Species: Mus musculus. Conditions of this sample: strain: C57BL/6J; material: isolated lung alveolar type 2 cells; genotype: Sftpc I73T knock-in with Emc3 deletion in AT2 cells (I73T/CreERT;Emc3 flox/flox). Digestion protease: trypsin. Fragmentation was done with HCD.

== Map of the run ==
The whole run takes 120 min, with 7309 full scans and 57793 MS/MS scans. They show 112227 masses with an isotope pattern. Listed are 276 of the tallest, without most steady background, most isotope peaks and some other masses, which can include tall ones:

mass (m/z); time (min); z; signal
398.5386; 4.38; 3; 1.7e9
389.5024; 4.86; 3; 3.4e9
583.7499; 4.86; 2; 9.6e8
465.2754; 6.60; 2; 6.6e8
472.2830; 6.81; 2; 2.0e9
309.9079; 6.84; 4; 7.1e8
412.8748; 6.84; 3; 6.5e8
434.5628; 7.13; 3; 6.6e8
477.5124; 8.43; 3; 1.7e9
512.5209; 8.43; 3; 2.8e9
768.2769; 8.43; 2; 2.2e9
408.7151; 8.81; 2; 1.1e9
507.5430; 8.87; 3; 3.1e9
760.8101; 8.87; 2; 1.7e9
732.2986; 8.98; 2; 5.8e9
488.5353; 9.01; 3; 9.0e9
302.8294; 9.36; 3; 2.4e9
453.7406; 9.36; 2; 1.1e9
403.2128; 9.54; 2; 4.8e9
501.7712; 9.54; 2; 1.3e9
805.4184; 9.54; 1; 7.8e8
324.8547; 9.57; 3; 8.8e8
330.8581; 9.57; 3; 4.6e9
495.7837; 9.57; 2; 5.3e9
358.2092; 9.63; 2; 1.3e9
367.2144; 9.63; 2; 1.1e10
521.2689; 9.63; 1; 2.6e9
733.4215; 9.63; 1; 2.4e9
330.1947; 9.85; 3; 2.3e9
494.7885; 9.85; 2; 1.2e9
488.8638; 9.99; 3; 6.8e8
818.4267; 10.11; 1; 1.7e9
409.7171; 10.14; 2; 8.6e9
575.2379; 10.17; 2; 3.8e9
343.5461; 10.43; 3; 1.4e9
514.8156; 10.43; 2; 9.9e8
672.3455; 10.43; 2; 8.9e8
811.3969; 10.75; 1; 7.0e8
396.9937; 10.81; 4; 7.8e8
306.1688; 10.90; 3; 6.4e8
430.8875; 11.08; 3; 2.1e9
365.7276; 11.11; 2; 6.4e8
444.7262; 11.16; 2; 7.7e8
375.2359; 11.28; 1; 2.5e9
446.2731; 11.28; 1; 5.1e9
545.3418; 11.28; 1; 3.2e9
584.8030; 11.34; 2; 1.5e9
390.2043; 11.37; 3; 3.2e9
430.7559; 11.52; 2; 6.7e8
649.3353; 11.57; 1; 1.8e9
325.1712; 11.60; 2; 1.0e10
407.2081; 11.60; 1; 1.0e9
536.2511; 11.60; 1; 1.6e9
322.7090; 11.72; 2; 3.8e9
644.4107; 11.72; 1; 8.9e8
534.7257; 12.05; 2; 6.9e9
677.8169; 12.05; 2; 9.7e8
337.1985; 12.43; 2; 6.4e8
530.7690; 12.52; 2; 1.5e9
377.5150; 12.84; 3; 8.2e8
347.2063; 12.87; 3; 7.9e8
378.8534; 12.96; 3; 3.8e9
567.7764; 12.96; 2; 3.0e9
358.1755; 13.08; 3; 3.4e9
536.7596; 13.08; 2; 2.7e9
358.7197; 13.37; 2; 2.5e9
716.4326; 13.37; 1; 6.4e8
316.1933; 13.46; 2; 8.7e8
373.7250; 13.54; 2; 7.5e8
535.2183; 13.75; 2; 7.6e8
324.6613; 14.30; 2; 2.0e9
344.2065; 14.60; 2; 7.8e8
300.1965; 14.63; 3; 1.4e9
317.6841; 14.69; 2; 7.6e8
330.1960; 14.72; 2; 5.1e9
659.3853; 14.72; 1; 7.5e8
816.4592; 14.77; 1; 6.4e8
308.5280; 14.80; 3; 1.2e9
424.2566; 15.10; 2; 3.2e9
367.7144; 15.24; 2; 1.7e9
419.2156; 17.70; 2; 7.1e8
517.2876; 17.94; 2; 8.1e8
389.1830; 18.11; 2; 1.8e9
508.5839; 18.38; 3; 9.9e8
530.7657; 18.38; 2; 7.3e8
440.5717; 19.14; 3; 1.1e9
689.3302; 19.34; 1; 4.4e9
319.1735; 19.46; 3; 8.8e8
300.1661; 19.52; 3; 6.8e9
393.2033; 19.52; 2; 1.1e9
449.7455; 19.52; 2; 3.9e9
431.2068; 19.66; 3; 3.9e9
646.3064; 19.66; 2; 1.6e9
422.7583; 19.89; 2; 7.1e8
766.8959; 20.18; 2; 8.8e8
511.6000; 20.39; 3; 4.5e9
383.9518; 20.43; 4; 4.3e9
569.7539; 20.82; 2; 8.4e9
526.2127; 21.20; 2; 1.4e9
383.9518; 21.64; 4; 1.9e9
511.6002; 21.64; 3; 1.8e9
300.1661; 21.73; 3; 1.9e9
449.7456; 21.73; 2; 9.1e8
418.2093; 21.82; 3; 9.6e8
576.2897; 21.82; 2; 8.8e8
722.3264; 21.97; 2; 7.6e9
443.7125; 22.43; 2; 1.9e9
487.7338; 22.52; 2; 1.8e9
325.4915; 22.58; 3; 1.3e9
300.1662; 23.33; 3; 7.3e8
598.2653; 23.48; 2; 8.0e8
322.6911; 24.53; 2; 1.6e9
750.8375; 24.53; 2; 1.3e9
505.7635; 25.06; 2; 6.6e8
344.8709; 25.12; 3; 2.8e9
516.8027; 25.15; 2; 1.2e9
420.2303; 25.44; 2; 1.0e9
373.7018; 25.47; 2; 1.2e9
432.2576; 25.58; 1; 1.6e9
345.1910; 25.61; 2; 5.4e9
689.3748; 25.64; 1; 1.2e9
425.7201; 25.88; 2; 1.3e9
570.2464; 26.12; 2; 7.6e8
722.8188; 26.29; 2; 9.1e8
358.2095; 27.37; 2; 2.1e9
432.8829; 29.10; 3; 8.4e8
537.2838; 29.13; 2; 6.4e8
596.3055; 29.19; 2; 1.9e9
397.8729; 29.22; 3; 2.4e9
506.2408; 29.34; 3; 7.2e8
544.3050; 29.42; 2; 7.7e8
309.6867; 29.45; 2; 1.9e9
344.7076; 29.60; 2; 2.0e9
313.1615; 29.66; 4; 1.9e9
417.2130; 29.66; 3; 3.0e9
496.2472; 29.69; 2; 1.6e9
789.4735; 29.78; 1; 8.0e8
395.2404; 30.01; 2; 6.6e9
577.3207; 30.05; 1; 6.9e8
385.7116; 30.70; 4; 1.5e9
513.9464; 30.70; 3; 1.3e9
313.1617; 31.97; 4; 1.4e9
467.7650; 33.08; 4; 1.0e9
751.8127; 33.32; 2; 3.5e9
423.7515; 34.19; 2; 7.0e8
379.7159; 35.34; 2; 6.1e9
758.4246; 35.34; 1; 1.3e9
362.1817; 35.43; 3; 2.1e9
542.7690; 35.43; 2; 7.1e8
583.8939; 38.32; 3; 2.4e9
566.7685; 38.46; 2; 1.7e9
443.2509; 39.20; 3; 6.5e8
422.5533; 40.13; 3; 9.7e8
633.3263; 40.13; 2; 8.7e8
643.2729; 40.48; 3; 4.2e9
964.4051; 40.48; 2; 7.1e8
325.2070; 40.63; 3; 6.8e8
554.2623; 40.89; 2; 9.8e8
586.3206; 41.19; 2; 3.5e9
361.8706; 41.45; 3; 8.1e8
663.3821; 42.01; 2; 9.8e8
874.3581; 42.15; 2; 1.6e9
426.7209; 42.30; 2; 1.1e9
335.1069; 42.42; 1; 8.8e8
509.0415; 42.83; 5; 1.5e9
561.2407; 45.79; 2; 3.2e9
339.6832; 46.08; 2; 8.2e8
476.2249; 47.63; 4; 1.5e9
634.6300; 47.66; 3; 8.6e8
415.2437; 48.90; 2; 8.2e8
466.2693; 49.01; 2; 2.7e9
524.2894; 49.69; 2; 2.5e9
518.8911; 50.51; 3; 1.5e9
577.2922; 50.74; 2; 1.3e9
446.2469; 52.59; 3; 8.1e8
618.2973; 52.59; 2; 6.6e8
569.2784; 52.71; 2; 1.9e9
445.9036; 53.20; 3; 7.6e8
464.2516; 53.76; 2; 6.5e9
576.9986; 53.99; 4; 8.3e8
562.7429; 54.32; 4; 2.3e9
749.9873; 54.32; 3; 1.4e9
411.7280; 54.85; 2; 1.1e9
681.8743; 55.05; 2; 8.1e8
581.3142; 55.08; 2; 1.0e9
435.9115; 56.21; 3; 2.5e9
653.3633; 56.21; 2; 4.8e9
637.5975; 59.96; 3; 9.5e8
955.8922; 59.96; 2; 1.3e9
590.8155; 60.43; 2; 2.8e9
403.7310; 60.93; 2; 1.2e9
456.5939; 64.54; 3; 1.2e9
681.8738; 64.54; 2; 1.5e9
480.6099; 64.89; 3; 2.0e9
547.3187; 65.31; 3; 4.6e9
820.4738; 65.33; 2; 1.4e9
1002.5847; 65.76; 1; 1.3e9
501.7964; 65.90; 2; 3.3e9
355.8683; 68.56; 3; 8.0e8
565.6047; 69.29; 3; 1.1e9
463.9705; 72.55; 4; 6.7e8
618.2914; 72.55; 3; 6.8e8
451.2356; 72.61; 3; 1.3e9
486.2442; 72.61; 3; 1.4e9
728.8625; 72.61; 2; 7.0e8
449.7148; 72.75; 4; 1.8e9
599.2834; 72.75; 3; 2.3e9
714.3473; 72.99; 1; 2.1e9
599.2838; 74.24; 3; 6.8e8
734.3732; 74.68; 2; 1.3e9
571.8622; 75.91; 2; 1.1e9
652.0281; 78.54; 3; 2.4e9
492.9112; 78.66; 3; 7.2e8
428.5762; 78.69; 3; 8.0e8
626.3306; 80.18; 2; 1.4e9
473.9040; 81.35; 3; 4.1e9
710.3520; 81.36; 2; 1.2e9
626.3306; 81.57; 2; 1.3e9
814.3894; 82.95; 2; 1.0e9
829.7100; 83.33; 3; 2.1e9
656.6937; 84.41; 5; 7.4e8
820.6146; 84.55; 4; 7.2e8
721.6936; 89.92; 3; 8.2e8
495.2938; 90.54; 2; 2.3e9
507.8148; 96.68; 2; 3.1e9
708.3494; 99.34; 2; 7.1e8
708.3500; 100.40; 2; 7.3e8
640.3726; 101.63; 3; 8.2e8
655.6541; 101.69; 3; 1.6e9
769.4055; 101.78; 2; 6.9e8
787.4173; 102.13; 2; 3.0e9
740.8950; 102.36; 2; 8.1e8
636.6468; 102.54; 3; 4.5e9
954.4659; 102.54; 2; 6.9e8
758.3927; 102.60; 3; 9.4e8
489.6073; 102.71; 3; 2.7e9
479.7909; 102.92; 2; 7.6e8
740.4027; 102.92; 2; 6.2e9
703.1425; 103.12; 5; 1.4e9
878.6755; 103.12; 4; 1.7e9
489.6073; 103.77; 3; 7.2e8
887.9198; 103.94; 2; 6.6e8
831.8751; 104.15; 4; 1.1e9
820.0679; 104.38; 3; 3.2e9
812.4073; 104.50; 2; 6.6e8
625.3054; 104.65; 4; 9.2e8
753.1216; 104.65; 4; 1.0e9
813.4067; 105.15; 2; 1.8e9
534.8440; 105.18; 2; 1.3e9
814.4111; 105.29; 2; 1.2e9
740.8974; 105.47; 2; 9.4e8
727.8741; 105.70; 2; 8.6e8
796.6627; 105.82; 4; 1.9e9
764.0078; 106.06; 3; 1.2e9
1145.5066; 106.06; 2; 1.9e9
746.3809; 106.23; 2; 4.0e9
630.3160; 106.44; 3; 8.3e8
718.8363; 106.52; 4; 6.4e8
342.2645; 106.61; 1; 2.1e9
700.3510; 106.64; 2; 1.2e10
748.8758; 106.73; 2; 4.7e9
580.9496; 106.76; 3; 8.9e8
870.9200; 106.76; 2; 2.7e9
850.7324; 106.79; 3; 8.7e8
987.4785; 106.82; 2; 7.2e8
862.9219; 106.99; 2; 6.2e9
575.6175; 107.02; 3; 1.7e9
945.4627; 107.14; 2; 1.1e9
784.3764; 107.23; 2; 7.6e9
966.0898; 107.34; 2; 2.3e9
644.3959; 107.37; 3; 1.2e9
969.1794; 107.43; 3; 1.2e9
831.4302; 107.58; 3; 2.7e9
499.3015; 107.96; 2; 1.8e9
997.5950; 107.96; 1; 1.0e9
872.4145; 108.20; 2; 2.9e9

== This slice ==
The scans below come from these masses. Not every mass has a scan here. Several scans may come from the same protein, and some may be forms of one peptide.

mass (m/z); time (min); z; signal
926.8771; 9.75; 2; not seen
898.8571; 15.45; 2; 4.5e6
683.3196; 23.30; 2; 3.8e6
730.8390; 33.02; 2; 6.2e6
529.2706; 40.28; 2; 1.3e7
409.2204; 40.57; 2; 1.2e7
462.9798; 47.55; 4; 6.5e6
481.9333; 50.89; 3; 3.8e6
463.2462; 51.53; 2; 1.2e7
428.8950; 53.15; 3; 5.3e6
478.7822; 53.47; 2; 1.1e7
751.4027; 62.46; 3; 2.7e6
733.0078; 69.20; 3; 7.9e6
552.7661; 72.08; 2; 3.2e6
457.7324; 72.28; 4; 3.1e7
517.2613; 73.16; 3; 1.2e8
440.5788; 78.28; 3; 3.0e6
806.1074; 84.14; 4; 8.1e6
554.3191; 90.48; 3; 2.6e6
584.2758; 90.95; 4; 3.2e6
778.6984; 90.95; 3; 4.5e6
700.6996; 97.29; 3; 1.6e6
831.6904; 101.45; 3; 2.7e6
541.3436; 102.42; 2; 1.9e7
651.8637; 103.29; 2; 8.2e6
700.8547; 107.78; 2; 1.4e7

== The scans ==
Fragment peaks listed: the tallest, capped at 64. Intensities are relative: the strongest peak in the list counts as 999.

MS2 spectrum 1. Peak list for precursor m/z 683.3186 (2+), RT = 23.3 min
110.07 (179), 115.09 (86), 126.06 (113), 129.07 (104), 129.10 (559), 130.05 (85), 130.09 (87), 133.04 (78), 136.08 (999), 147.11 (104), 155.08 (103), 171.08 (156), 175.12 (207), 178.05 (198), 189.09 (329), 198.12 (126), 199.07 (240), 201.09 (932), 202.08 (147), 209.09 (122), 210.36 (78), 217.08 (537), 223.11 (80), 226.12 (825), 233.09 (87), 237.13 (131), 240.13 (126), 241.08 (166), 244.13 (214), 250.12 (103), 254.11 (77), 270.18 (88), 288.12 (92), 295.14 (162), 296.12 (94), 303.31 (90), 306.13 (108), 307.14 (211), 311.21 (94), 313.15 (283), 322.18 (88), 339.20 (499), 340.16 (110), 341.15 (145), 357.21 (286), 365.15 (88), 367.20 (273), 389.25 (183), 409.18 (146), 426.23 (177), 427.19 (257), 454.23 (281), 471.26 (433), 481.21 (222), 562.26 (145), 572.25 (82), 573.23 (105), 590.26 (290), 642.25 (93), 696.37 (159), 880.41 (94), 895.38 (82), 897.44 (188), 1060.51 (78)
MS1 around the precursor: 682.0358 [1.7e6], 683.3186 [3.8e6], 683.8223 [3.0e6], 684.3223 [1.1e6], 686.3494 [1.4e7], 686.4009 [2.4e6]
Sequence: DKLNPQSNYSEA
Confidence in the match: 0.99
Interpreted peaks:
136.08 → imm. Y
201.09 → y2-18
226.12 → b2-18
217.08 → int(SE)
339.20 → b3-18
471.26 → b4
189.09 → int(SE-28)
590.26 → int(PQSNY)
357.21 → b3
313.15 → int(PQS)
454.23 → b4-17
427.19 → int(NPQS)
199.07 → int(SE-18)
244.13 → b2
897.44 → b8
295.14 → int(PQS-18)
696.37 → b6
202.08 → int(SN)
340.16 → int(NPQ)
306.13 → y3
880.41 → b8-17
288.12 → y3-18
365.15 → int(SNY)
895.38 → y8
1060.51 → b9

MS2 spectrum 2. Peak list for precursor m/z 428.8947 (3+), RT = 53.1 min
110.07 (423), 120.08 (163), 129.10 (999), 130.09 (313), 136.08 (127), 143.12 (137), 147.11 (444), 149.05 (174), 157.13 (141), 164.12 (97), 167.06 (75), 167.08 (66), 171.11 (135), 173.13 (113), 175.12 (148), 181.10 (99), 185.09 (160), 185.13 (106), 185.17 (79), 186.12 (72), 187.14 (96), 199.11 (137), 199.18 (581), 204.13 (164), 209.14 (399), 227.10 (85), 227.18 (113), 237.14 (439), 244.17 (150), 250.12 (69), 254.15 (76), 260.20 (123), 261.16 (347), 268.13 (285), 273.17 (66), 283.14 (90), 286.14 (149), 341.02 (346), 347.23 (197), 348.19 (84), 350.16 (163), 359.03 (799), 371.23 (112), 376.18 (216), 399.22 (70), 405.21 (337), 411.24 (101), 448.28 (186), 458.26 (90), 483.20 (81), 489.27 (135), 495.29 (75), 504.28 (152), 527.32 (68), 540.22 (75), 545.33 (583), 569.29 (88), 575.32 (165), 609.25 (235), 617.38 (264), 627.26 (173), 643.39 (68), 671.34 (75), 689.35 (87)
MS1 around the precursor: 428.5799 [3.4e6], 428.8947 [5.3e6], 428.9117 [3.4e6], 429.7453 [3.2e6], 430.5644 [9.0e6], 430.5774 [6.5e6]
Sequence: HVMDGSLPTSLK
Confidence in the match: 0.99
Interpreted peaks:
129.10 → y1-18
545.33 → y5
147.11 → y1
237.14 → b2
110.07 → imm. H
209.14 → a2
130.09 → y1-17
268.13 → int(PTS-18)
609.25 → b6-18
347.23 → y3
448.28 → y4
627.26 → b6
350.16 → b3-18
286.14 → int(PTS)
260.20 → y2
483.20 → b4
540.22 → b5
399.22 → int(SLPT)
527.32 → y5-18
273.17 → y5^2

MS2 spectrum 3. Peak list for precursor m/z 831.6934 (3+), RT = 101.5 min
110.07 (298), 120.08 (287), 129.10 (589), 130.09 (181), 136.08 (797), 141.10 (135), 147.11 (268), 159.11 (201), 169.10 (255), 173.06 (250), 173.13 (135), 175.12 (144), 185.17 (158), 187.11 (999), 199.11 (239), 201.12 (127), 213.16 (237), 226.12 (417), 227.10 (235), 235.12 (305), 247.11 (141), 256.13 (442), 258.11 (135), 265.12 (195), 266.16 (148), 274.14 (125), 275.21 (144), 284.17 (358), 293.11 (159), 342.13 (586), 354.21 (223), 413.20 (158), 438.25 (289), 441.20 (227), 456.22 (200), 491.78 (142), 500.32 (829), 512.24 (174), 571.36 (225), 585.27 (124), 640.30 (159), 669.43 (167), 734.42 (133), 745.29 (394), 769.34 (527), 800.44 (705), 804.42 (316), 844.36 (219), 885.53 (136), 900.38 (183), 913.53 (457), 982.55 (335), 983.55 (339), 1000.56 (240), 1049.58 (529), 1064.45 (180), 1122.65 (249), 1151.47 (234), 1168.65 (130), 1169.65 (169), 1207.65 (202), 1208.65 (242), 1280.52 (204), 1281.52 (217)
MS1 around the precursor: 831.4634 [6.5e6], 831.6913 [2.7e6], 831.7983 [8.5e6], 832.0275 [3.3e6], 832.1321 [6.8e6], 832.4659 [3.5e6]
Sequence: DVPEDVAQEMVESGYVC(cam)EGDHK
Confidence in the match: 0.90
Interpreted peaks:
187.11 → a2
136.08 → imm. Y
129.10 → y1-18
342.13 → int(PED)
745.29 → y6
284.17 → y2
110.07 → imm. H
147.11 → y1
1151.47 → y10
441.20 → b4
844.36 → y7
1281.52 → y11 13C
1280.52 → y11
456.22 → y4
130.09 → y1-17
1064.45 → y9
512.24 → int(PEDVA)
640.30 → int(PEDVAQ)
413.20 → a4
266.16 → y2-18
585.27 → y5

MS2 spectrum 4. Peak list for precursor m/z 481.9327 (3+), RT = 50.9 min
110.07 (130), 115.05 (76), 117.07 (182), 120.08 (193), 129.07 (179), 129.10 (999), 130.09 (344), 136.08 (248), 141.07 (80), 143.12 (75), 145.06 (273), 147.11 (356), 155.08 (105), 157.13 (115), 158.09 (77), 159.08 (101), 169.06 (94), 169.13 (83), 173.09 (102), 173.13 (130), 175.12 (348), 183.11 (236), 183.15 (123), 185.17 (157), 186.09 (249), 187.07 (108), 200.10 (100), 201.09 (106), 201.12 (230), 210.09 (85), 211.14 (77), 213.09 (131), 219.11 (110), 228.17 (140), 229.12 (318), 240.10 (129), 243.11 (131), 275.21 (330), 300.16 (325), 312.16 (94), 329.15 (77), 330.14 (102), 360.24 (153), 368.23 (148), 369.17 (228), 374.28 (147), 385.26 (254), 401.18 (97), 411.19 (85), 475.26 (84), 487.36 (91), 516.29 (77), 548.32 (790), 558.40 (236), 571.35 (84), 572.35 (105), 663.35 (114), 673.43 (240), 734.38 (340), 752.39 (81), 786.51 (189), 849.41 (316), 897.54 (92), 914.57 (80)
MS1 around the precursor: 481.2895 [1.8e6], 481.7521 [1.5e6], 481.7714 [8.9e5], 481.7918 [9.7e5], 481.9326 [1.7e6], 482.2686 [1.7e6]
Sequence: SGGQAEQLDALVKK
Confidence in the match: 0.99
Interpreted peaks:
129.10 → y1-18
147.11 → y1
130.09 → y1-17
275.21 → y2
300.16 → int(LDA)
145.06 → b2
673.43 → y6
558.40 → y5
786.51 → y7
117.07 → a2
374.28 → y3
243.11 → int(GGQ)
330.14 → b4
401.18 → b5
897.54 → y8-17
487.36 → y4
914.57 → y8
329.15 → int(QAE)

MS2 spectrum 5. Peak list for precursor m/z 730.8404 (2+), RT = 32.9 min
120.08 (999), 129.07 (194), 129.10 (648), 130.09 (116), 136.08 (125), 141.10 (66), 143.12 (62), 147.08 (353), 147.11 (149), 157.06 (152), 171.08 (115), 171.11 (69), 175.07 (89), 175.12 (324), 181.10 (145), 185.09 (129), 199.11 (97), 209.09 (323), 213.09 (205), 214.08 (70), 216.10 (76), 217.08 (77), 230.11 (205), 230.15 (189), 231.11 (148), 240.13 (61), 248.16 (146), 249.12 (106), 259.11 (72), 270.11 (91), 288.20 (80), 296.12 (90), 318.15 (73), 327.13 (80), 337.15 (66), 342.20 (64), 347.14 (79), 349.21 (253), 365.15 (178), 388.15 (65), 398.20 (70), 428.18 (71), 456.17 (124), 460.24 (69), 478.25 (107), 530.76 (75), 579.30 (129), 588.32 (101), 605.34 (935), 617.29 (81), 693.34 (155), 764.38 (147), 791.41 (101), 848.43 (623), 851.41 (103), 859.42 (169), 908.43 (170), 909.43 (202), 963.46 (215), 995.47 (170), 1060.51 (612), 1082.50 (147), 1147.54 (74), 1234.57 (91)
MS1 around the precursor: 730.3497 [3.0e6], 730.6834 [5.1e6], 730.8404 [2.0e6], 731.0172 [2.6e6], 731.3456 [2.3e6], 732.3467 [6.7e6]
Sequence: EPSSPDGGEPGYIR
Confidence in the match: 0.99
Interpreted peaks:
605.34 → y5
848.43 → y8
1060.51 → y10
175.12 → y1
209.09 → b2-18
963.46 → y9
136.08 → imm. Y
456.17 → int(PDGGE)
588.32 → y5-17
791.41 → y7
199.11 → a2
1234.57 → y12
270.11 → int(PDG)
296.12 → b3-18
327.13 → int(PDGG)
288.20 → y2
530.76 → y10^2
1147.54 → y11
318.15 → int(PGY)
Another precursor seems to contribute: TKSENGLEFTSSGSANTETTK (3+), giving y1 147.11, b2 230.15, y2 248.16, y3 349.21, y4 478.25, y5 579.30, b6 617.29, y6 693.34, y7 764.38, y8 851.41, b8 859.42, y9 908.43, y10 995.47, y11 1082.50

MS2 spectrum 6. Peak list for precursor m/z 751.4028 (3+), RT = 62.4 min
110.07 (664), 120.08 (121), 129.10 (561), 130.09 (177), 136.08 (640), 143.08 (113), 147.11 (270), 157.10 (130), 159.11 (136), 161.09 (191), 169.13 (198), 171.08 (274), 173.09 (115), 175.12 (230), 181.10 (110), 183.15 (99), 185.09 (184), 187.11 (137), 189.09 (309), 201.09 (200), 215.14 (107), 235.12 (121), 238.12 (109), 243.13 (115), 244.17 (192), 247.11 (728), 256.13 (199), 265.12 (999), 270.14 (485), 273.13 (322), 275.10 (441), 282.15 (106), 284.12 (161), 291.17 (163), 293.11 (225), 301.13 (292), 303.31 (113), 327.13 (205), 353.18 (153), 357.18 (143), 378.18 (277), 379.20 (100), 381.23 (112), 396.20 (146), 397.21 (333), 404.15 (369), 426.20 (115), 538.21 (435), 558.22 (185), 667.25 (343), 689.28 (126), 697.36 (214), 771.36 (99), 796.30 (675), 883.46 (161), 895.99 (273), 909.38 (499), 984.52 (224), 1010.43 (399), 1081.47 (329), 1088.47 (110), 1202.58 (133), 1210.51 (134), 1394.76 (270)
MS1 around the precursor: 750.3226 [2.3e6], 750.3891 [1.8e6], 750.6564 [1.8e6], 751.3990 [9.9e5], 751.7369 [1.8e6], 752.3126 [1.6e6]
Sequence: TSVSSPPTTPLTVTSVSTQHPK
Confidence in the match: 0.90
Interpreted peaks:
110.07 → imm. H
129.10 → y1-18
270.14 → b3-18
397.21 → int(PPTT)
189.09 → b2
171.08 → b2-18
895.99 → y17^2
147.11 → y1
1394.76 → y13
984.52 → y9
697.36 → y6
244.17 → y2
161.09 → a2
130.09 → y1-17
883.46 → y8
357.18 → b4-18
381.23 → y3
282.15 → int(SPP)
Another precursor seems to contribute: EYEATLEEC(cam)C(cam)AK (2+), giving b2 293.11, y3 378.18, y4 538.21, y5 667.25, y6 796.30, y7 909.38, y8 1010.43, y9 1081.47, y10 1210.51

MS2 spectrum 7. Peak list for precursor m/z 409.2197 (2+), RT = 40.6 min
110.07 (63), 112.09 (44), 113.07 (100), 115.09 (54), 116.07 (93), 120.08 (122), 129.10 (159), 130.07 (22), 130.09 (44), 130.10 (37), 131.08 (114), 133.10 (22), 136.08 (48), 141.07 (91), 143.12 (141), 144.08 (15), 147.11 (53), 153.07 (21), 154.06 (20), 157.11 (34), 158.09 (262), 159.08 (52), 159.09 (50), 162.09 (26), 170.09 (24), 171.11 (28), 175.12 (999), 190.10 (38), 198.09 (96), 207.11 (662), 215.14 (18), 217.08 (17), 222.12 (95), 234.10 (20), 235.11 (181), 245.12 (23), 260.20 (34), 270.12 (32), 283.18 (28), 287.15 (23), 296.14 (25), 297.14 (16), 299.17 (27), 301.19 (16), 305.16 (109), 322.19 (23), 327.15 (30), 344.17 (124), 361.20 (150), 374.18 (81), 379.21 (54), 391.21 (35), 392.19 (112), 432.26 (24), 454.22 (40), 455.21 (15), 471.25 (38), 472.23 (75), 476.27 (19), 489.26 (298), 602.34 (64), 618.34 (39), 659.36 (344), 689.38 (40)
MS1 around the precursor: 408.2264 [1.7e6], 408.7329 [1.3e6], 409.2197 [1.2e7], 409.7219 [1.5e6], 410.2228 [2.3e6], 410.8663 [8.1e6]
Sequence: GTGIQWR
Confidence in the match: 0.90
Interpreted peaks:
175.12 → y1
659.36 → y5
489.26 → y3
158.09 → y1-17
361.20 → y2
143.12 → int(GI-28)
344.17 → y2-17
131.08 → a2
198.09 → b3-18
141.07 → b2-18
472.23 → y3-17
602.34 → y4
159.08 → b2
159.09 → imm. W
112.09 → imm. R-17
471.25 → y3-18
157.11 → y1-18
171.11 → int(GI)
299.17 → int(GIQ)

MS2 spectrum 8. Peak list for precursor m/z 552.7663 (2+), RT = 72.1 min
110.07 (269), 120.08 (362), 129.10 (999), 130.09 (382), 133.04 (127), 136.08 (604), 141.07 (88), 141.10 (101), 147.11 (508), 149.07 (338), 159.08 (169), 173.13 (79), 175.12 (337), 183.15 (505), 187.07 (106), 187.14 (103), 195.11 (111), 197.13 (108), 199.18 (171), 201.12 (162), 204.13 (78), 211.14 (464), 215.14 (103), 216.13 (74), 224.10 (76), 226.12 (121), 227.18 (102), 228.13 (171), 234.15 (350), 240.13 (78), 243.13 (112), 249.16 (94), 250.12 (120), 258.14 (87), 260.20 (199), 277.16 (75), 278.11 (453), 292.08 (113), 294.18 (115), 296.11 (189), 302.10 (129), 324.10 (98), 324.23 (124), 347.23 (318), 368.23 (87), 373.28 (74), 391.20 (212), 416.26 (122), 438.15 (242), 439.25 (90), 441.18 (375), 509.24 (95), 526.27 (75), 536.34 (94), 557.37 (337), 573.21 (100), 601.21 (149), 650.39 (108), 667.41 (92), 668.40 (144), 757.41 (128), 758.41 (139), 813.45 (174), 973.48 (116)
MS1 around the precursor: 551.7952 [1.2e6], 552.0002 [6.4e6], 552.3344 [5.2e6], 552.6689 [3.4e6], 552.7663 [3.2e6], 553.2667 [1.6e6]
Sequence: MC(cam)YNYLIK
Confidence in the match: 0.99
Interpreted peaks:
129.10 → y1-18
136.08 → imm. Y
147.11 → y1
130.09 → y1-17
260.20 → y2
813.45 → y6
133.04 → imm. C(cam)
973.48 → y7
292.08 → b2
650.39 → y5
536.34 → y4
373.28 → y3

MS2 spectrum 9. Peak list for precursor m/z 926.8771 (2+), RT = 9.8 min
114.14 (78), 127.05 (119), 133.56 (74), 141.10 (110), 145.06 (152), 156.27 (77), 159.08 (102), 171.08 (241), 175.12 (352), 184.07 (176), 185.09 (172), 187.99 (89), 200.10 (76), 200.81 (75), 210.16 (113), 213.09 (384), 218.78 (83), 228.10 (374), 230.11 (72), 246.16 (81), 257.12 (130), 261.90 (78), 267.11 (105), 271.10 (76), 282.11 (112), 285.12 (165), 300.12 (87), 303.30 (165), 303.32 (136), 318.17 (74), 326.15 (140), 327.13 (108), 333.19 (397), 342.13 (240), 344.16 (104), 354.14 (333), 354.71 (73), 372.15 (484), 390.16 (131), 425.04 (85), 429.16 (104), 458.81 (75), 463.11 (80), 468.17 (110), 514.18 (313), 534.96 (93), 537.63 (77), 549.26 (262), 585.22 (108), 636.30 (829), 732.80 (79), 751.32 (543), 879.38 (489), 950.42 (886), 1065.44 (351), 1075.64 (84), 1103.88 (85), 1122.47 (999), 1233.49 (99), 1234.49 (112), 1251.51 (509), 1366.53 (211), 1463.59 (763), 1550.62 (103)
Sequence: GSGTSPDEGDAQDSSESAR
Confidence in the match: 0.99
Interpreted peaks:
1122.47 → y11
950.42 → y9
636.30 → y6
1463.59 → y14
751.32 → y7
1251.51 → y12
879.38 → y8
372.15 → b5-18
333.19 → y3
213.09 → int(PD)
175.12 → y1
1065.44 → y10
514.18 → int(PDEGD)
549.26 → y5
342.13 → int(PDE)
1366.53 → y13
184.07 → b3-18
185.09 → int(SP)
285.12 → b4-18
145.06 → b2
390.16 → b5
127.05 → b2-18
282.11 → int(SPD-18)
1234.49 → y12-17
585.22 → int(PDEGDA)
429.16 → int(SPDE)
1550.62 → y15
159.08 → int(GT)
1233.49 → y12-18
300.12 → int(SPD)
246.16 → y2
200.10 → int(AQ)

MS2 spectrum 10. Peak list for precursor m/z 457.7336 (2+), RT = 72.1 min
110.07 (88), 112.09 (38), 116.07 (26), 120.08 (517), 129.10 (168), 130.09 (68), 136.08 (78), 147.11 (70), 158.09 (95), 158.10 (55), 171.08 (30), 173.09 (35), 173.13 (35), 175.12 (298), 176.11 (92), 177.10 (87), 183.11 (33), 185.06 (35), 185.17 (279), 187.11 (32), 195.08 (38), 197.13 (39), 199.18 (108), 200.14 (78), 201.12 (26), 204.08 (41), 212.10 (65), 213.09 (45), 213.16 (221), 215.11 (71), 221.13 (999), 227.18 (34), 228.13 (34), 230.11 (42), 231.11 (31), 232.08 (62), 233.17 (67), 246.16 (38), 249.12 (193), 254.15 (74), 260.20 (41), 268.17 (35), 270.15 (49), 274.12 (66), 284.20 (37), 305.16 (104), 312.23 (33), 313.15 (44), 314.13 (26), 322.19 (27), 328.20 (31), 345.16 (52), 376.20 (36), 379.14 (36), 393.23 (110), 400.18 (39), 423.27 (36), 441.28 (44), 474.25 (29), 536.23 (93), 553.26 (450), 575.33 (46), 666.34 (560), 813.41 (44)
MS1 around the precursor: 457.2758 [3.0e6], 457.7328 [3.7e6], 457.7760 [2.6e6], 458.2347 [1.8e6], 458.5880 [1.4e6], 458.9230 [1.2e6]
Sequence: TFIC(cam)AFR
Confidence in the match: 0.99
Interpreted peaks:
221.13 → a2
666.34 → y5
120.08 → imm. F
553.26 → y4
175.12 → y1
249.12 → b2
393.23 → y3
305.16 → y2-17
158.09 → y1-17
536.23 → y4-17
274.12 → int(IC(cam))
232.08 → int(C(cam)A)
345.16 → int(IC(cam)A)
813.41 → y6
204.08 → int(C(cam)A-28)
112.09 → imm. R-17
376.20 → y3-17
379.14 → int(C(cam)AF)
231.11 → b2-18
322.19 → y2

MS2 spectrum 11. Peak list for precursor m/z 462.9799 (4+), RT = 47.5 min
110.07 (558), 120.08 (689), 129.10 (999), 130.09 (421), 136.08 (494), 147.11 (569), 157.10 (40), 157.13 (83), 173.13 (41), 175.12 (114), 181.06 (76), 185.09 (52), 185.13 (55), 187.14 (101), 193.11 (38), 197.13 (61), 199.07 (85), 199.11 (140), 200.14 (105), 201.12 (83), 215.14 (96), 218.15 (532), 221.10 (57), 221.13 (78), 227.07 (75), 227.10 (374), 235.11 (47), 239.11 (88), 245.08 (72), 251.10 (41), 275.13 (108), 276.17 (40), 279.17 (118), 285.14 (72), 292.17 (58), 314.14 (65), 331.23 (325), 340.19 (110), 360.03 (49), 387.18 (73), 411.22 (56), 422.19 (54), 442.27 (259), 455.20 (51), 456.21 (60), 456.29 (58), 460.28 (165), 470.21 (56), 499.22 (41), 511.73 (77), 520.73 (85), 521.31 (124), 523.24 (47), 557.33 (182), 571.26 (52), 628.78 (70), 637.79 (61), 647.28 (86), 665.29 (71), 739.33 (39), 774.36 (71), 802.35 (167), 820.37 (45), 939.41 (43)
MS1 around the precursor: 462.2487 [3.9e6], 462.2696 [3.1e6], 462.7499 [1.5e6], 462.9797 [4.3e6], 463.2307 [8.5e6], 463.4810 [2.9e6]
Sequence: EDYKFHHTFSPEIAK
Confidence in the match: 0.99
Interpreted peaks:
129.10 → y1-18
120.08 → imm. F
147.11 → y1
110.07 → imm. H
218.15 → y2
136.08 → imm. Y
130.09 → y1-17
227.10 → int(PE)
331.23 → y3
442.27 → y4-18
557.33 → y5
802.35 → b6-18
460.28 → y4
199.11 → int(PE-28)
279.17 → y5^2
340.19 → int(PEI)
275.13 → int(HH)
200.14 → y2-18
239.11 → int(HT)
520.73 → b8-18^2
157.13 → int(IA-28)
201.12 → y2-17
227.07 → b2-18
285.14 → int(FH)
245.08 → b2
665.29 → b5-18
314.14 → int(SPE)
637.79 → b10-18^2
292.17 → int(YK)
221.10 → int(HT-18)
411.22 → int(PEIA)
470.21 → b7-18^2
185.13 → int(IA)
422.19 → int(FHH)
185.09 → int(SP)
235.11 → int(FS)
523.24 → int(FHHT)
820.37 → b6
939.41 → b7-18
157.10 → int(SP-28)
276.17 → int(KF)

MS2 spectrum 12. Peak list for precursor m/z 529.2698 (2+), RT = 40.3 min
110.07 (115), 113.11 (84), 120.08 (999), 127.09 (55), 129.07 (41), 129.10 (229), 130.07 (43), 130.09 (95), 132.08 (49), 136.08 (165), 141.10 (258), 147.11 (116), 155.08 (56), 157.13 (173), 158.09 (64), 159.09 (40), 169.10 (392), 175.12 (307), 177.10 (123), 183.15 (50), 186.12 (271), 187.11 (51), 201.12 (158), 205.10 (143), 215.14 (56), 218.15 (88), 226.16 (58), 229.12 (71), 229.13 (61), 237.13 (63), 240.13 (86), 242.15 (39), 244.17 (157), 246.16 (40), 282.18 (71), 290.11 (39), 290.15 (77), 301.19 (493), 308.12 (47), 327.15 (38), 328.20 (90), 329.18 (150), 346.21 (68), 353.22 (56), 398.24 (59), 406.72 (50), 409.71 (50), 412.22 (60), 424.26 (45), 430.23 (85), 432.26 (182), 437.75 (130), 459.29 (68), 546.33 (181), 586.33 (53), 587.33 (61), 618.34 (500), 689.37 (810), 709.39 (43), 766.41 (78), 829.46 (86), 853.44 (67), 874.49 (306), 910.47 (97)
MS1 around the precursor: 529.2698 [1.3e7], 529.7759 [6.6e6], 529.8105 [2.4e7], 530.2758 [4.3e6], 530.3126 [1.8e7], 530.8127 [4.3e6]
Sequence: FGSGYSLQAK
Confidence in the match: 0.99
Interpreted peaks:
120.08 → imm. F
129.10 → y1-18
546.33 → y5
136.08 → imm. Y
201.12 → y2-17
329.18 → y3-17
205.10 → b2
177.10 → a2
147.11 → y1
910.47 → y9
130.09 → y1-17
328.20 → y3-18
218.15 → y2
766.41 → y7
459.29 → y4
346.21 → y3
853.44 → y8
308.12 → int(SGY)
709.39 → y6
290.11 → int(SGY-18)

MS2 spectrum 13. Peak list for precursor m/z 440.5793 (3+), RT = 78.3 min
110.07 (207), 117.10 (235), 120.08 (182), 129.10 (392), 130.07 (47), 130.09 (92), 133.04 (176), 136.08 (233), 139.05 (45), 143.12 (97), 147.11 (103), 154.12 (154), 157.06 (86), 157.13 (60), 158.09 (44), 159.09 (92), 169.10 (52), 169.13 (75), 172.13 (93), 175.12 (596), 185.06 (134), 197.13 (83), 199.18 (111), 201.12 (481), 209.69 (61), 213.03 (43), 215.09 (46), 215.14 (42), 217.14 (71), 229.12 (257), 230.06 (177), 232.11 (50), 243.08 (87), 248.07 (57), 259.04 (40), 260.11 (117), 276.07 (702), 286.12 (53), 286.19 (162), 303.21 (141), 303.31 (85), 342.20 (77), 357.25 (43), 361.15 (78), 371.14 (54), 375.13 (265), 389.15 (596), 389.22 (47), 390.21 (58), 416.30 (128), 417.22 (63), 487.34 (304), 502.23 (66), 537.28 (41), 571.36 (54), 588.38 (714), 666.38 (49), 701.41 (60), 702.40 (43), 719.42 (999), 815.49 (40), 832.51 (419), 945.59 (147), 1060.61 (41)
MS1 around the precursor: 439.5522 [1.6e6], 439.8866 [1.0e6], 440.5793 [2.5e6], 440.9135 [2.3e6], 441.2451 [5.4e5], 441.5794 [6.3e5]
Sequence: VC(cam)DLIMTAIKR
Confidence in the match: 0.99
Interpreted peaks:
719.42 → y6
588.38 → y5
276.07 → int(C(cam)D)
175.12 → y1
389.15 → int(C(cam)DL)
201.12 → int(DL-28)
832.51 → y7
487.34 → y4
375.13 → b3
229.12 → int(DL)
133.04 → imm. C(cam)
286.19 → y2-17
945.59 → y8
303.21 → y2
416.30 → y3
260.11 → b2
342.20 → int(DLI)
502.23 → int(C(cam)DLI)
417.22 → int(IMTA)
701.41 → y6-18
248.07 → int(C(cam)D-28)
571.36 → y5-17
232.11 → a2
158.09 → y1-17
702.40 → y6-17
1060.61 → y9
815.49 → y7-17

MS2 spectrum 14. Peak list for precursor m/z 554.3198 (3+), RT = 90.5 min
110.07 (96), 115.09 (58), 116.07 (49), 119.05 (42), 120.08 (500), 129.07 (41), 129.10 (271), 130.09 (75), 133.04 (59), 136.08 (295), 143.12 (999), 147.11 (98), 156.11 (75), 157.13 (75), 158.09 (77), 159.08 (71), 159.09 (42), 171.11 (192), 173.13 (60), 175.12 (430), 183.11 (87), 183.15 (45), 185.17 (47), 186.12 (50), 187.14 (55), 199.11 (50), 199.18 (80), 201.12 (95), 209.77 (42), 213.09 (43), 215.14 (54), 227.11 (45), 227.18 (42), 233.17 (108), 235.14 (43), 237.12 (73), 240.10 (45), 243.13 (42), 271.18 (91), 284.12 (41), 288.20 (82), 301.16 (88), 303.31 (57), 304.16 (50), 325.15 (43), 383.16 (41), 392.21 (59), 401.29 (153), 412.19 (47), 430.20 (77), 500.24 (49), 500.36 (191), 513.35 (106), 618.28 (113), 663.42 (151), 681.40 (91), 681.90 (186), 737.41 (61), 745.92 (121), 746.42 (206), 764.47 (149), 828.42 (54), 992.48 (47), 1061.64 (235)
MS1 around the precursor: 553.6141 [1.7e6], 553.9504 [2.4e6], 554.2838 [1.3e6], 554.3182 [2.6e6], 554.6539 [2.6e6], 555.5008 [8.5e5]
Sequence: GLEGSRPTVTYVLLR
Confidence in the match: 0.99
Interpreted peaks:
143.12 → a2
175.12 → y1
136.08 → imm. Y
1061.64 → y9
746.42 → y13^2 13C
171.11 → b2
500.36 → y4
401.29 → y3
663.42 → y5
764.47 → y6
745.92 → y13^2
201.12 → int(TV)
681.40 → y12^2
271.18 → y2-17
301.16 → int(GSR)
183.11 → int(TV-18)
288.20 → y2
199.18 → int(LL-28)
430.20 → int(EGSR)
158.09 → y1-17
173.13 → int(TV-28)
215.14 → int(LE-28)
199.11 → int(PT)
227.18 → int(LL)
243.13 → int(LE)

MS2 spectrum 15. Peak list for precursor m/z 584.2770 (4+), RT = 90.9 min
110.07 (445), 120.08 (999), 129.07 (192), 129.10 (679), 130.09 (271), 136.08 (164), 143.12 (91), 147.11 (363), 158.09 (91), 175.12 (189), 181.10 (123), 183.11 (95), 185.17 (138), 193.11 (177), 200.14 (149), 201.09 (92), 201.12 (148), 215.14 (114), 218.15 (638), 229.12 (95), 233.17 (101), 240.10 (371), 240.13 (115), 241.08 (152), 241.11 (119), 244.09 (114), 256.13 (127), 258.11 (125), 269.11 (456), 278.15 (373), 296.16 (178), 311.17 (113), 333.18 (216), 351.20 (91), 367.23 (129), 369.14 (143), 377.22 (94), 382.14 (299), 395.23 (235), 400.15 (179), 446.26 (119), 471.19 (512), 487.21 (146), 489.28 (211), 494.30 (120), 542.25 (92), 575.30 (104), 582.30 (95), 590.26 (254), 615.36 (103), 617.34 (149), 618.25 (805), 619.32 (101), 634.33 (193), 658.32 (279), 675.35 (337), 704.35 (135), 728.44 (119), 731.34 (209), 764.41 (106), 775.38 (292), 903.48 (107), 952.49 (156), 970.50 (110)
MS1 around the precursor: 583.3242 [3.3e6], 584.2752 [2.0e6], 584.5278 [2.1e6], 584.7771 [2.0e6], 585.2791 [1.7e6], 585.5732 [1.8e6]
Sequence: HMMAFIEQEANEKAEEIDAK
Confidence in the match: 0.99
Interpreted peaks:
120.08 → imm. F
618.25 → b5
129.10 → y1-18
218.15 → y2
471.19 → b4
269.11 → b2
110.07 → imm. H
240.10 → int(EQ-18)
147.11 → y1
382.14 → b3-18
775.38 → y7
130.09 → y1-17
590.26 → a5
333.18 → y3
731.34 → b6
400.15 → b3
200.14 → y2-18
201.12 → y2-17
704.35 → y6
258.11 → int(EQ)
446.26 → y4
241.11 → a2
244.09 → int(NE)
903.48 → y8
575.30 → y5
229.12 → int(ID)
201.09 → int(EA)

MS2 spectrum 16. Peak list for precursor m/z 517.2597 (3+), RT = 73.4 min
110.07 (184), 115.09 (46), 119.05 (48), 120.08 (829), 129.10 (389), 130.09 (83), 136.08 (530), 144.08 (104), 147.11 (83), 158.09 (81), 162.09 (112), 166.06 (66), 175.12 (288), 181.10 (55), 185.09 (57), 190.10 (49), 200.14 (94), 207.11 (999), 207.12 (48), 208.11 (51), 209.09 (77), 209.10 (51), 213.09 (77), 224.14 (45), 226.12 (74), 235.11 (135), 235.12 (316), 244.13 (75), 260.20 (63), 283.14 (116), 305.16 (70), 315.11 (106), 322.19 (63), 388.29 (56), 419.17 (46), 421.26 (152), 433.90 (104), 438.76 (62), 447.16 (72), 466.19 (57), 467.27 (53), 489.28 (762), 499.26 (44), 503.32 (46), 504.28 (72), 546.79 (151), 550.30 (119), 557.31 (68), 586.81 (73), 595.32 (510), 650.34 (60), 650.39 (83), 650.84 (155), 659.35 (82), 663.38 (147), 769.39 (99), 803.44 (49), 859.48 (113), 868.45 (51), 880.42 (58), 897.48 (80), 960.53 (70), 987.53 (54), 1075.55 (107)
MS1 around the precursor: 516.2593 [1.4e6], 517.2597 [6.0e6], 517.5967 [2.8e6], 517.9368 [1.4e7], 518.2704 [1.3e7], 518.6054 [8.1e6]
Sequence: YFNIDPSLTHASGK
Confidence in the match: 0.60
Interpreted peaks:
120.08 → imm. F
136.08 → imm. Y
129.10 → y1-18
110.07 → imm. H
283.14 → a2
130.09 → y1-17
147.11 → y1
897.48 → y9
499.26 → y5

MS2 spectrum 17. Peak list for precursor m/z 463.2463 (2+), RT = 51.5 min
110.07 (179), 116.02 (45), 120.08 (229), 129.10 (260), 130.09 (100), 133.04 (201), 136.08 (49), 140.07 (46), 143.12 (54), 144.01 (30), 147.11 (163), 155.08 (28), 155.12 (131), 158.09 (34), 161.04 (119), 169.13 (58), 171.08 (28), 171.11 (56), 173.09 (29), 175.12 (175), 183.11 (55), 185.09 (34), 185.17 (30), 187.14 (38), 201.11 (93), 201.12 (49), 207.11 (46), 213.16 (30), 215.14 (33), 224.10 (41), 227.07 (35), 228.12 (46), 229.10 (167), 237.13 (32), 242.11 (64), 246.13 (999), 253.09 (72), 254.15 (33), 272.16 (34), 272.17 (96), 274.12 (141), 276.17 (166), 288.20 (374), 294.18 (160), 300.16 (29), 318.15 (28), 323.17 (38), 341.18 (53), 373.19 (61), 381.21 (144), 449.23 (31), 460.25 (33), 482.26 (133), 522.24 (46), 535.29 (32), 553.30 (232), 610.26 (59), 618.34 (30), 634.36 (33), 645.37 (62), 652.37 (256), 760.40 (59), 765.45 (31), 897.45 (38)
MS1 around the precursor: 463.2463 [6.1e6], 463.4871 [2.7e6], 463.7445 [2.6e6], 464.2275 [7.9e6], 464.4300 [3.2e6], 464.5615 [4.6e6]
Sequence: C(cam)LVATSFK
Confidence in the match: 0.99
Interpreted peaks:
246.13 → a2
129.10 → y1-18
652.37 → y6
553.30 → y5
120.08 → imm. F
133.04 → a1
147.11 → y1
294.18 → y2
381.21 → y3
274.12 → b2
482.26 → y4
130.09 → y1-17
373.19 → b3
171.11 → int(VA)
143.12 → int(VA-28)
272.16 → int(VAT)
634.36 → y6-18
254.15 → int(VAT-18)
535.29 → y5-18
765.45 → y7
185.17 → int(LV-28)
213.16 → int(LV)
173.09 → int(AT)
155.08 → int(AT-18)
Another precursor seems to contribute: ETLEDGLPVHDGKGDIR (4+), giving y1 175.12, y2 288.20, y4 460.25, y6 645.37, y7 760.40, y8 897.45

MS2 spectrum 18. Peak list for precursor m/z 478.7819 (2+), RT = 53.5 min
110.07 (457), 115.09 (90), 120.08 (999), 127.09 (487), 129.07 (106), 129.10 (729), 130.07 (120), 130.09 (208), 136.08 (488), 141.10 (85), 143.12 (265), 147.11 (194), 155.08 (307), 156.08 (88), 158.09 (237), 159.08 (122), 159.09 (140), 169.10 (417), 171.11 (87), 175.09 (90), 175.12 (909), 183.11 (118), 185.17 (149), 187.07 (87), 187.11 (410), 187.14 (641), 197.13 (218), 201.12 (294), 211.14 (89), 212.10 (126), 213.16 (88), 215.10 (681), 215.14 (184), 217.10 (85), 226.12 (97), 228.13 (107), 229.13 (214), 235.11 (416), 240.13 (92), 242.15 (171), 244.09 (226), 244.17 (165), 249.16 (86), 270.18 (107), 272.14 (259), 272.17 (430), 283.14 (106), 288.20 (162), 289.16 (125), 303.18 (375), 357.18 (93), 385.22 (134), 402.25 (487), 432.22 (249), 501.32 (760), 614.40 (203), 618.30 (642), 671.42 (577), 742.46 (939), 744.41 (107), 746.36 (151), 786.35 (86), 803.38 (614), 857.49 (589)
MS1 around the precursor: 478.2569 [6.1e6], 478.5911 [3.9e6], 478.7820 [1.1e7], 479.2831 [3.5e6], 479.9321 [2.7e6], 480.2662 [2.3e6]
Sequence: VDAGLVLNR
Confidence in the match: 0.99
Interpreted peaks:
742.46 → y7
175.12 → y1
501.32 → y4
215.10 → b2
857.49 → y8
671.42 → y6
402.25 → y3
187.11 → a2
272.14 → y2-17
158.09 → y1-17
244.09 → int(DAG)
614.40 → y5
242.15 → int(AGL)
385.22 → y3-17
289.16 → y2
270.18 → int(GLV)
357.18 → int(DAGL)

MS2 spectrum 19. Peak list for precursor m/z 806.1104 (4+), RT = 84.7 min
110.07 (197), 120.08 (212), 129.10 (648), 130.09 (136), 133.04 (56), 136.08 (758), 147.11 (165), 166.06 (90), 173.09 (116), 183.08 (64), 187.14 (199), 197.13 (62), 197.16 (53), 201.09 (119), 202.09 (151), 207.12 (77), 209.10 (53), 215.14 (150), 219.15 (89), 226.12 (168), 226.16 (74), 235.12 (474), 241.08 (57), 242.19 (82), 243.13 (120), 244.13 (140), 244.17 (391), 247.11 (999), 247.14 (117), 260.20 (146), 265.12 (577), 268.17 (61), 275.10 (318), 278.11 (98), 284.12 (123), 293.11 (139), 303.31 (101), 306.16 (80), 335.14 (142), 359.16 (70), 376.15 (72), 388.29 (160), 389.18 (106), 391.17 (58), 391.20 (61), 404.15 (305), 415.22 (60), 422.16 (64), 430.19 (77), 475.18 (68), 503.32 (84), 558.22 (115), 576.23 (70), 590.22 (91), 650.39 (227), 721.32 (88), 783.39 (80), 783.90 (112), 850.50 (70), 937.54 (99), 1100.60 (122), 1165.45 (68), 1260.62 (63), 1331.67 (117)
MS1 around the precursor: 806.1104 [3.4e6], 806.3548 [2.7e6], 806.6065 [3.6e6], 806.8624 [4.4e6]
Sequence: C(cam)DVSSGLVC(cam)YN(deam)KDQGGTFQMC(cam)YNYLIK
Confidence in the match: 0.30
Other candidates: C(cam)DVSSGLVC(cam)YNKDQGGTFQMC(cam)YNYLIK selected as M+1 - 0.10; C(cam)DVSSGLVC(cam)YNKDQ(deam)GGTFQMC(cam)YNYLIK - 0.10; C(cam)DVSSGLVC(cam)YNKDQGGTFQ(deam)MC(cam)YNYLIK - 0.05
Deamidation and a 13C precursor both add about 1 Da.
Interpreted peaks under the best match:
136.08 → imm. Y
129.10 → y1-18
650.39 → y5
120.08 → imm. F
187.14 → y3^2
147.11 → y1
260.20 → y2
130.09 → y1-17
242.19 → y2-18
133.04 → a1

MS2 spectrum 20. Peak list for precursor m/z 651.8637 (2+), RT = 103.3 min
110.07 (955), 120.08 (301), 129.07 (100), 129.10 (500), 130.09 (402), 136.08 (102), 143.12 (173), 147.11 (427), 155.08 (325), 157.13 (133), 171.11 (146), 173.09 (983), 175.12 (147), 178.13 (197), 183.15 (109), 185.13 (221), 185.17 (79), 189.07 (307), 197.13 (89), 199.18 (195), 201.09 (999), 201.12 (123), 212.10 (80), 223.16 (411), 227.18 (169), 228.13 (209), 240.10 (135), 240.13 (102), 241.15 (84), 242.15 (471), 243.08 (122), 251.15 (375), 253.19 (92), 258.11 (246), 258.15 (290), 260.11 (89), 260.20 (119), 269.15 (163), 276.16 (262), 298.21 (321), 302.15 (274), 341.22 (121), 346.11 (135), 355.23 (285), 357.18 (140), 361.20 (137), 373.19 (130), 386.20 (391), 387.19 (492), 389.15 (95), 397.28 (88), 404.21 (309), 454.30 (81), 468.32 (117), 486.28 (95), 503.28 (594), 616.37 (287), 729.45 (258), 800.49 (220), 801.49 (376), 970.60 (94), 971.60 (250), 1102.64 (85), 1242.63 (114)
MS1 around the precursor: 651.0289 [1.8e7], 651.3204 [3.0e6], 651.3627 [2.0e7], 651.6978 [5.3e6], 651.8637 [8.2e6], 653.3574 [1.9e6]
Sequence: AEMGLALIVQEK selected as M+1
Confidence in the match: 0.99
Interpreted peaks:
201.09 → b2
173.09 → a2
503.28 → y4
129.10 → y1-18
387.19 → y3-17
242.15 → int(GLA)
147.11 → y1
130.09 → y1-17
386.20 → y3-18
801.49 → y7 13C
298.21 → int(LAL)
404.21 → y3
258.15 → y2-18
616.37 → y5
355.23 → int(GLAL)
302.15 → int(MGL)
276.16 → y2
729.45 → y6
971.60 → y9 13C
800.49 → y7
357.18 → int(VQE)
373.19 → int(MGLA)
341.22 → int(IVQ)
389.15 → b4
970.60 → y9
397.28 → int(ALIV)
454.30 → int(LIVQ)

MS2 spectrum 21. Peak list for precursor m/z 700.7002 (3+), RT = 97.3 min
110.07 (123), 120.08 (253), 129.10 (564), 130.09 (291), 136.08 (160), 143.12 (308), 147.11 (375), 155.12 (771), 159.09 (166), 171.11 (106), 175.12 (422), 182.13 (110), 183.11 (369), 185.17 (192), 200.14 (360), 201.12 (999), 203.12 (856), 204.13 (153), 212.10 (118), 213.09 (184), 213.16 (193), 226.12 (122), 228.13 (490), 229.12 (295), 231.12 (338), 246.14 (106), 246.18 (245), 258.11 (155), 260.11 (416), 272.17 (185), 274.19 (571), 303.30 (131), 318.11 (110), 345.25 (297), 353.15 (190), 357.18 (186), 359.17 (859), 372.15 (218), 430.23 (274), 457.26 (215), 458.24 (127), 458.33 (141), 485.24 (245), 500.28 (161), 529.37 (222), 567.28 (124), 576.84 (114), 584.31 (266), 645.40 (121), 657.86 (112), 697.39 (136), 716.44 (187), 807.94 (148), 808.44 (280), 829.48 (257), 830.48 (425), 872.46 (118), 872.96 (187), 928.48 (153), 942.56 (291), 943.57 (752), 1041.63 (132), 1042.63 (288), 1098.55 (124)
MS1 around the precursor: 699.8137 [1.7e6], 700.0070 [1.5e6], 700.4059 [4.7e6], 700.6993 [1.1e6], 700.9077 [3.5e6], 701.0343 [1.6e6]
Sequence: DLQEGMLVVSDVGTRPEVR
Confidence in the match: 0.90
Interpreted peaks:
201.12 → a2
274.19 → y2
175.12 → y1
229.12 → b2
808.44 → y15^2 13C
457.26 → y8^2
872.96 → y16^2 13C
357.18 → b3
500.28 → y4
807.94 → y15^2
1098.55 → y10-17
872.46 → y16^2
Another precursor seems to contribute: VMQVLNADAIVVK (2+), giving y1 147.11, b2 231.12, y2 246.18, y3 345.25, b3 359.17, b4 458.24, y4 458.33, y5 529.37, y8 829.48, y9 942.56, y10 1041.63

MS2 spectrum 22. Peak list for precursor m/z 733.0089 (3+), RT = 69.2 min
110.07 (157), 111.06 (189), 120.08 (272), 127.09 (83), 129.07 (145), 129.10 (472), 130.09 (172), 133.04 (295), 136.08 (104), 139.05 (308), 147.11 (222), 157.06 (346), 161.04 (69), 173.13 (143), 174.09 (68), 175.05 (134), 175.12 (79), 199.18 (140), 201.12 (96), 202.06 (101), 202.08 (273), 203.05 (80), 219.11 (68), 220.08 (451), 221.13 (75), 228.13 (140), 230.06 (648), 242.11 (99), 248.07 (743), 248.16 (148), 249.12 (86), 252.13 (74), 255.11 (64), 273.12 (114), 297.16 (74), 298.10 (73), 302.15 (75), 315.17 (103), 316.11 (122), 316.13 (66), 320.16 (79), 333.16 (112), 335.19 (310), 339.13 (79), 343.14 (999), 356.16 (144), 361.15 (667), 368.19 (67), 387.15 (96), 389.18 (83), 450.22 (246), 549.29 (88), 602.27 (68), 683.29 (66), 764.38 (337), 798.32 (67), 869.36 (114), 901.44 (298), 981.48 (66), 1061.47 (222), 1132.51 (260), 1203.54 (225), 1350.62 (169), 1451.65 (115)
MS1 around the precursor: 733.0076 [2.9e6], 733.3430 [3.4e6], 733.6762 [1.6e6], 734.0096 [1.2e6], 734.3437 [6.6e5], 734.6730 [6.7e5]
Sequence: C(cam)SIINSATFAAC(cam)HSQVDSTK
Confidence in the match: 0.99
Interpreted peaks:
343.14 → b3-18
248.07 → b2
361.15 → b3
230.06 → b2-18
129.10 → y1-18
220.08 → a2
764.38 → y7
335.19 → y3
901.44 → y8
133.04 → a1
202.08 → int(NS)
120.08 → imm. F
1132.51 → y10
450.22 → y4
1203.54 → y11
147.11 → y1
1061.47 → y9
130.09 → y1-17
1350.62 → y12
110.07 → imm. H
248.16 → y2
173.13 → int(SI-28)
228.13 → int(IN)
1451.65 → y13
273.12 → int(NSA)
333.16 → a3
315.17 → int(INS)
201.12 → int(SI)
549.29 → y5
249.12 → int(TF)
320.16 → int(ATF)
221.13 → int(TF-28)
302.15 → int(ATF-18)
297.16 → int(INS-18)
298.10 → int(C(cam)H)
219.11 → int(FA)
602.27 → y11^2
174.09 → int(NS-28)
255.11 → int(NSA-18)

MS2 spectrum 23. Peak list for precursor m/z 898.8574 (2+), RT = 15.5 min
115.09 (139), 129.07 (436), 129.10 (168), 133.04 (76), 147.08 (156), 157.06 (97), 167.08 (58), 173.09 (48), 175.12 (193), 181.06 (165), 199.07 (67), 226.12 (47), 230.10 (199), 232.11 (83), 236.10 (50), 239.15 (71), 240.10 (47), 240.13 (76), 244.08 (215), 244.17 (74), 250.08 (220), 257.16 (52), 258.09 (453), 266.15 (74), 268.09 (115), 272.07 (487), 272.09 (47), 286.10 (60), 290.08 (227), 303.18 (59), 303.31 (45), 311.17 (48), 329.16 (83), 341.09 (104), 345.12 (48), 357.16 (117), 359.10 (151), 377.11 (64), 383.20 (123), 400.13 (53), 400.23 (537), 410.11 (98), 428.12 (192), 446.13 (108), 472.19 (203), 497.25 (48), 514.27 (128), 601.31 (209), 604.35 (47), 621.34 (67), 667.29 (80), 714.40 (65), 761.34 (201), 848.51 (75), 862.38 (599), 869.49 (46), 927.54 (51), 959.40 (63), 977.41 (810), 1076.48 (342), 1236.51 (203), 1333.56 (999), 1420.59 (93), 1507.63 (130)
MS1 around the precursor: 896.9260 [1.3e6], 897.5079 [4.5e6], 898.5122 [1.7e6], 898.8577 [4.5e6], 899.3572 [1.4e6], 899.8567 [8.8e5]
Sequence: EC(cam)SSPC(cam)VDTC(cam)SNPQR
Confidence in the match: 0.99
Interpreted peaks:
1333.56 → y11
977.41 → y8
862.38 → y7
400.23 → y3
272.07 → b2-18
258.09 → int(PC(cam))
1076.48 → y9
290.08 → b2
601.31 → y5
1236.51 → y10
472.19 → int(PC(cam)VD)
761.34 → y6
230.10 → int(PC(cam)-28)
175.12 → y1
359.10 → b3-18
1507.63 → y13
514.27 → y4
383.20 → y3-17
357.16 → int(PC(cam)V)
446.13 → b4-18
1420.59 → y12
667.29 → y11^2
133.04 → imm. C(cam)
377.11 → b3
959.40 → y8-18
303.18 → y2
497.25 → y4-17
345.12 → int(SPC(cam))
226.12 → int(PQ)

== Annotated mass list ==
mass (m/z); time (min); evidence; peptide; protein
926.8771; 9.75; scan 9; GSGTSPDEGDAQDSSESAR; Eppk1
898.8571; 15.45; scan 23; EC(cam)SSPC(cam)VDTC(cam)SNPQR; Muc5b
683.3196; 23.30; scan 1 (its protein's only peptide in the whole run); DKLNPQSNYSEA; Nrp1 (rests on one peptide)
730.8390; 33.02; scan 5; EPSSPDGGEPGYIR; Abca3
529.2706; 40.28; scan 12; FGSGYSLQAK; Abca3
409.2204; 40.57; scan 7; GTGIQWR; Abca3 (or a close relative)
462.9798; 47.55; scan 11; EDYKFHHTFSPEIAK; Pdia4
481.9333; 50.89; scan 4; SGGQAEQLDALVKK; Glrx5
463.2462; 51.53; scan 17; C(cam)LVATSFK; Abca3
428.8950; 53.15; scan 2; HVMDGSLPTSLK; Huwe1
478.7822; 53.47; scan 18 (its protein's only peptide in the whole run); VDAGLVLNR; Serhl (rests on one peptide)
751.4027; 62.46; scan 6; TSVSSPPTTPLTVTSVSTQHPK; Muc5b
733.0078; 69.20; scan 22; C(cam)SIINSATFAAC(cam)HSQVDSTK; Muc5b
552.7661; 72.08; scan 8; MC(cam)YNYLIK; Muc5b
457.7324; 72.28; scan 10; TFIC(cam)AFR; Abca3
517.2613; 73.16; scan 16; YFNIDPSLTHASGK (uncertain); Lamp3, if the peptide is right
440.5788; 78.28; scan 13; VC(cam)DLIMTAIKR; Huwe1
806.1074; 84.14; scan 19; C(cam)DVSSGLVC(cam)YN(deam)KDQGGTFQMC(cam)YNYLIK (only a guess); Muc5b, if the peptide is right
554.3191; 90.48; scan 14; GLEGSRPTVTYVLLR; Muc5b
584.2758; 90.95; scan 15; HMMAFIEQEANEKAEEIDAK; Atp6v1e1 (or a close relative)
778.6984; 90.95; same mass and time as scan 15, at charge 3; HMMAFIEQEANEKAEEIDAK; Atp6v1e1 (or a close relative)
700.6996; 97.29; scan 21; DLQEGMLVVSDVGTRPEVR; Eppk1
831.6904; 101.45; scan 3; DVPEDVAQEMVESGYVC(cam)EGDHK; Wnk1
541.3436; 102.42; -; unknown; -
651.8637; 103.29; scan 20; AEMGLALIVQEK selected as M+1; Lamp3
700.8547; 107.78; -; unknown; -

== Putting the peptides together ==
- Scans 2 and 13: 2 peptides of E3 ubiquitin-protein ligase HUWE1 (Huwe1, Q7TMY8). These scans cover residues 530-541 and 1461-1471 of its 4377 residues.
- Scans 5, 7, 10, 12 and 17: 5 peptides of Phospholipid-transporting ATPase ABCA3 (Abca3, Q8R420). These scans cover residues 195-208, 429-435, 1023-1030, 1334-1340 and 1605-1614 of its 1704 residues. 1 of the peptides could also come from a close relative.
- Scans 6, 8, 14, 22 and 23: 5 peptides of Mucin-2 (Muc5b, E9Q5I3). These scans cover residues 125-139, 341-355, 1091-1110, 1653-1660 and 1728-1749 of its 4800 residues. Scan 19 may belong here too.
- Scans 9 and 21: 2 peptides of Epiplakin (Eppk1, Q8R0W0). These scans cover residues 267-285 and 2602-2620 of its 6548 residues.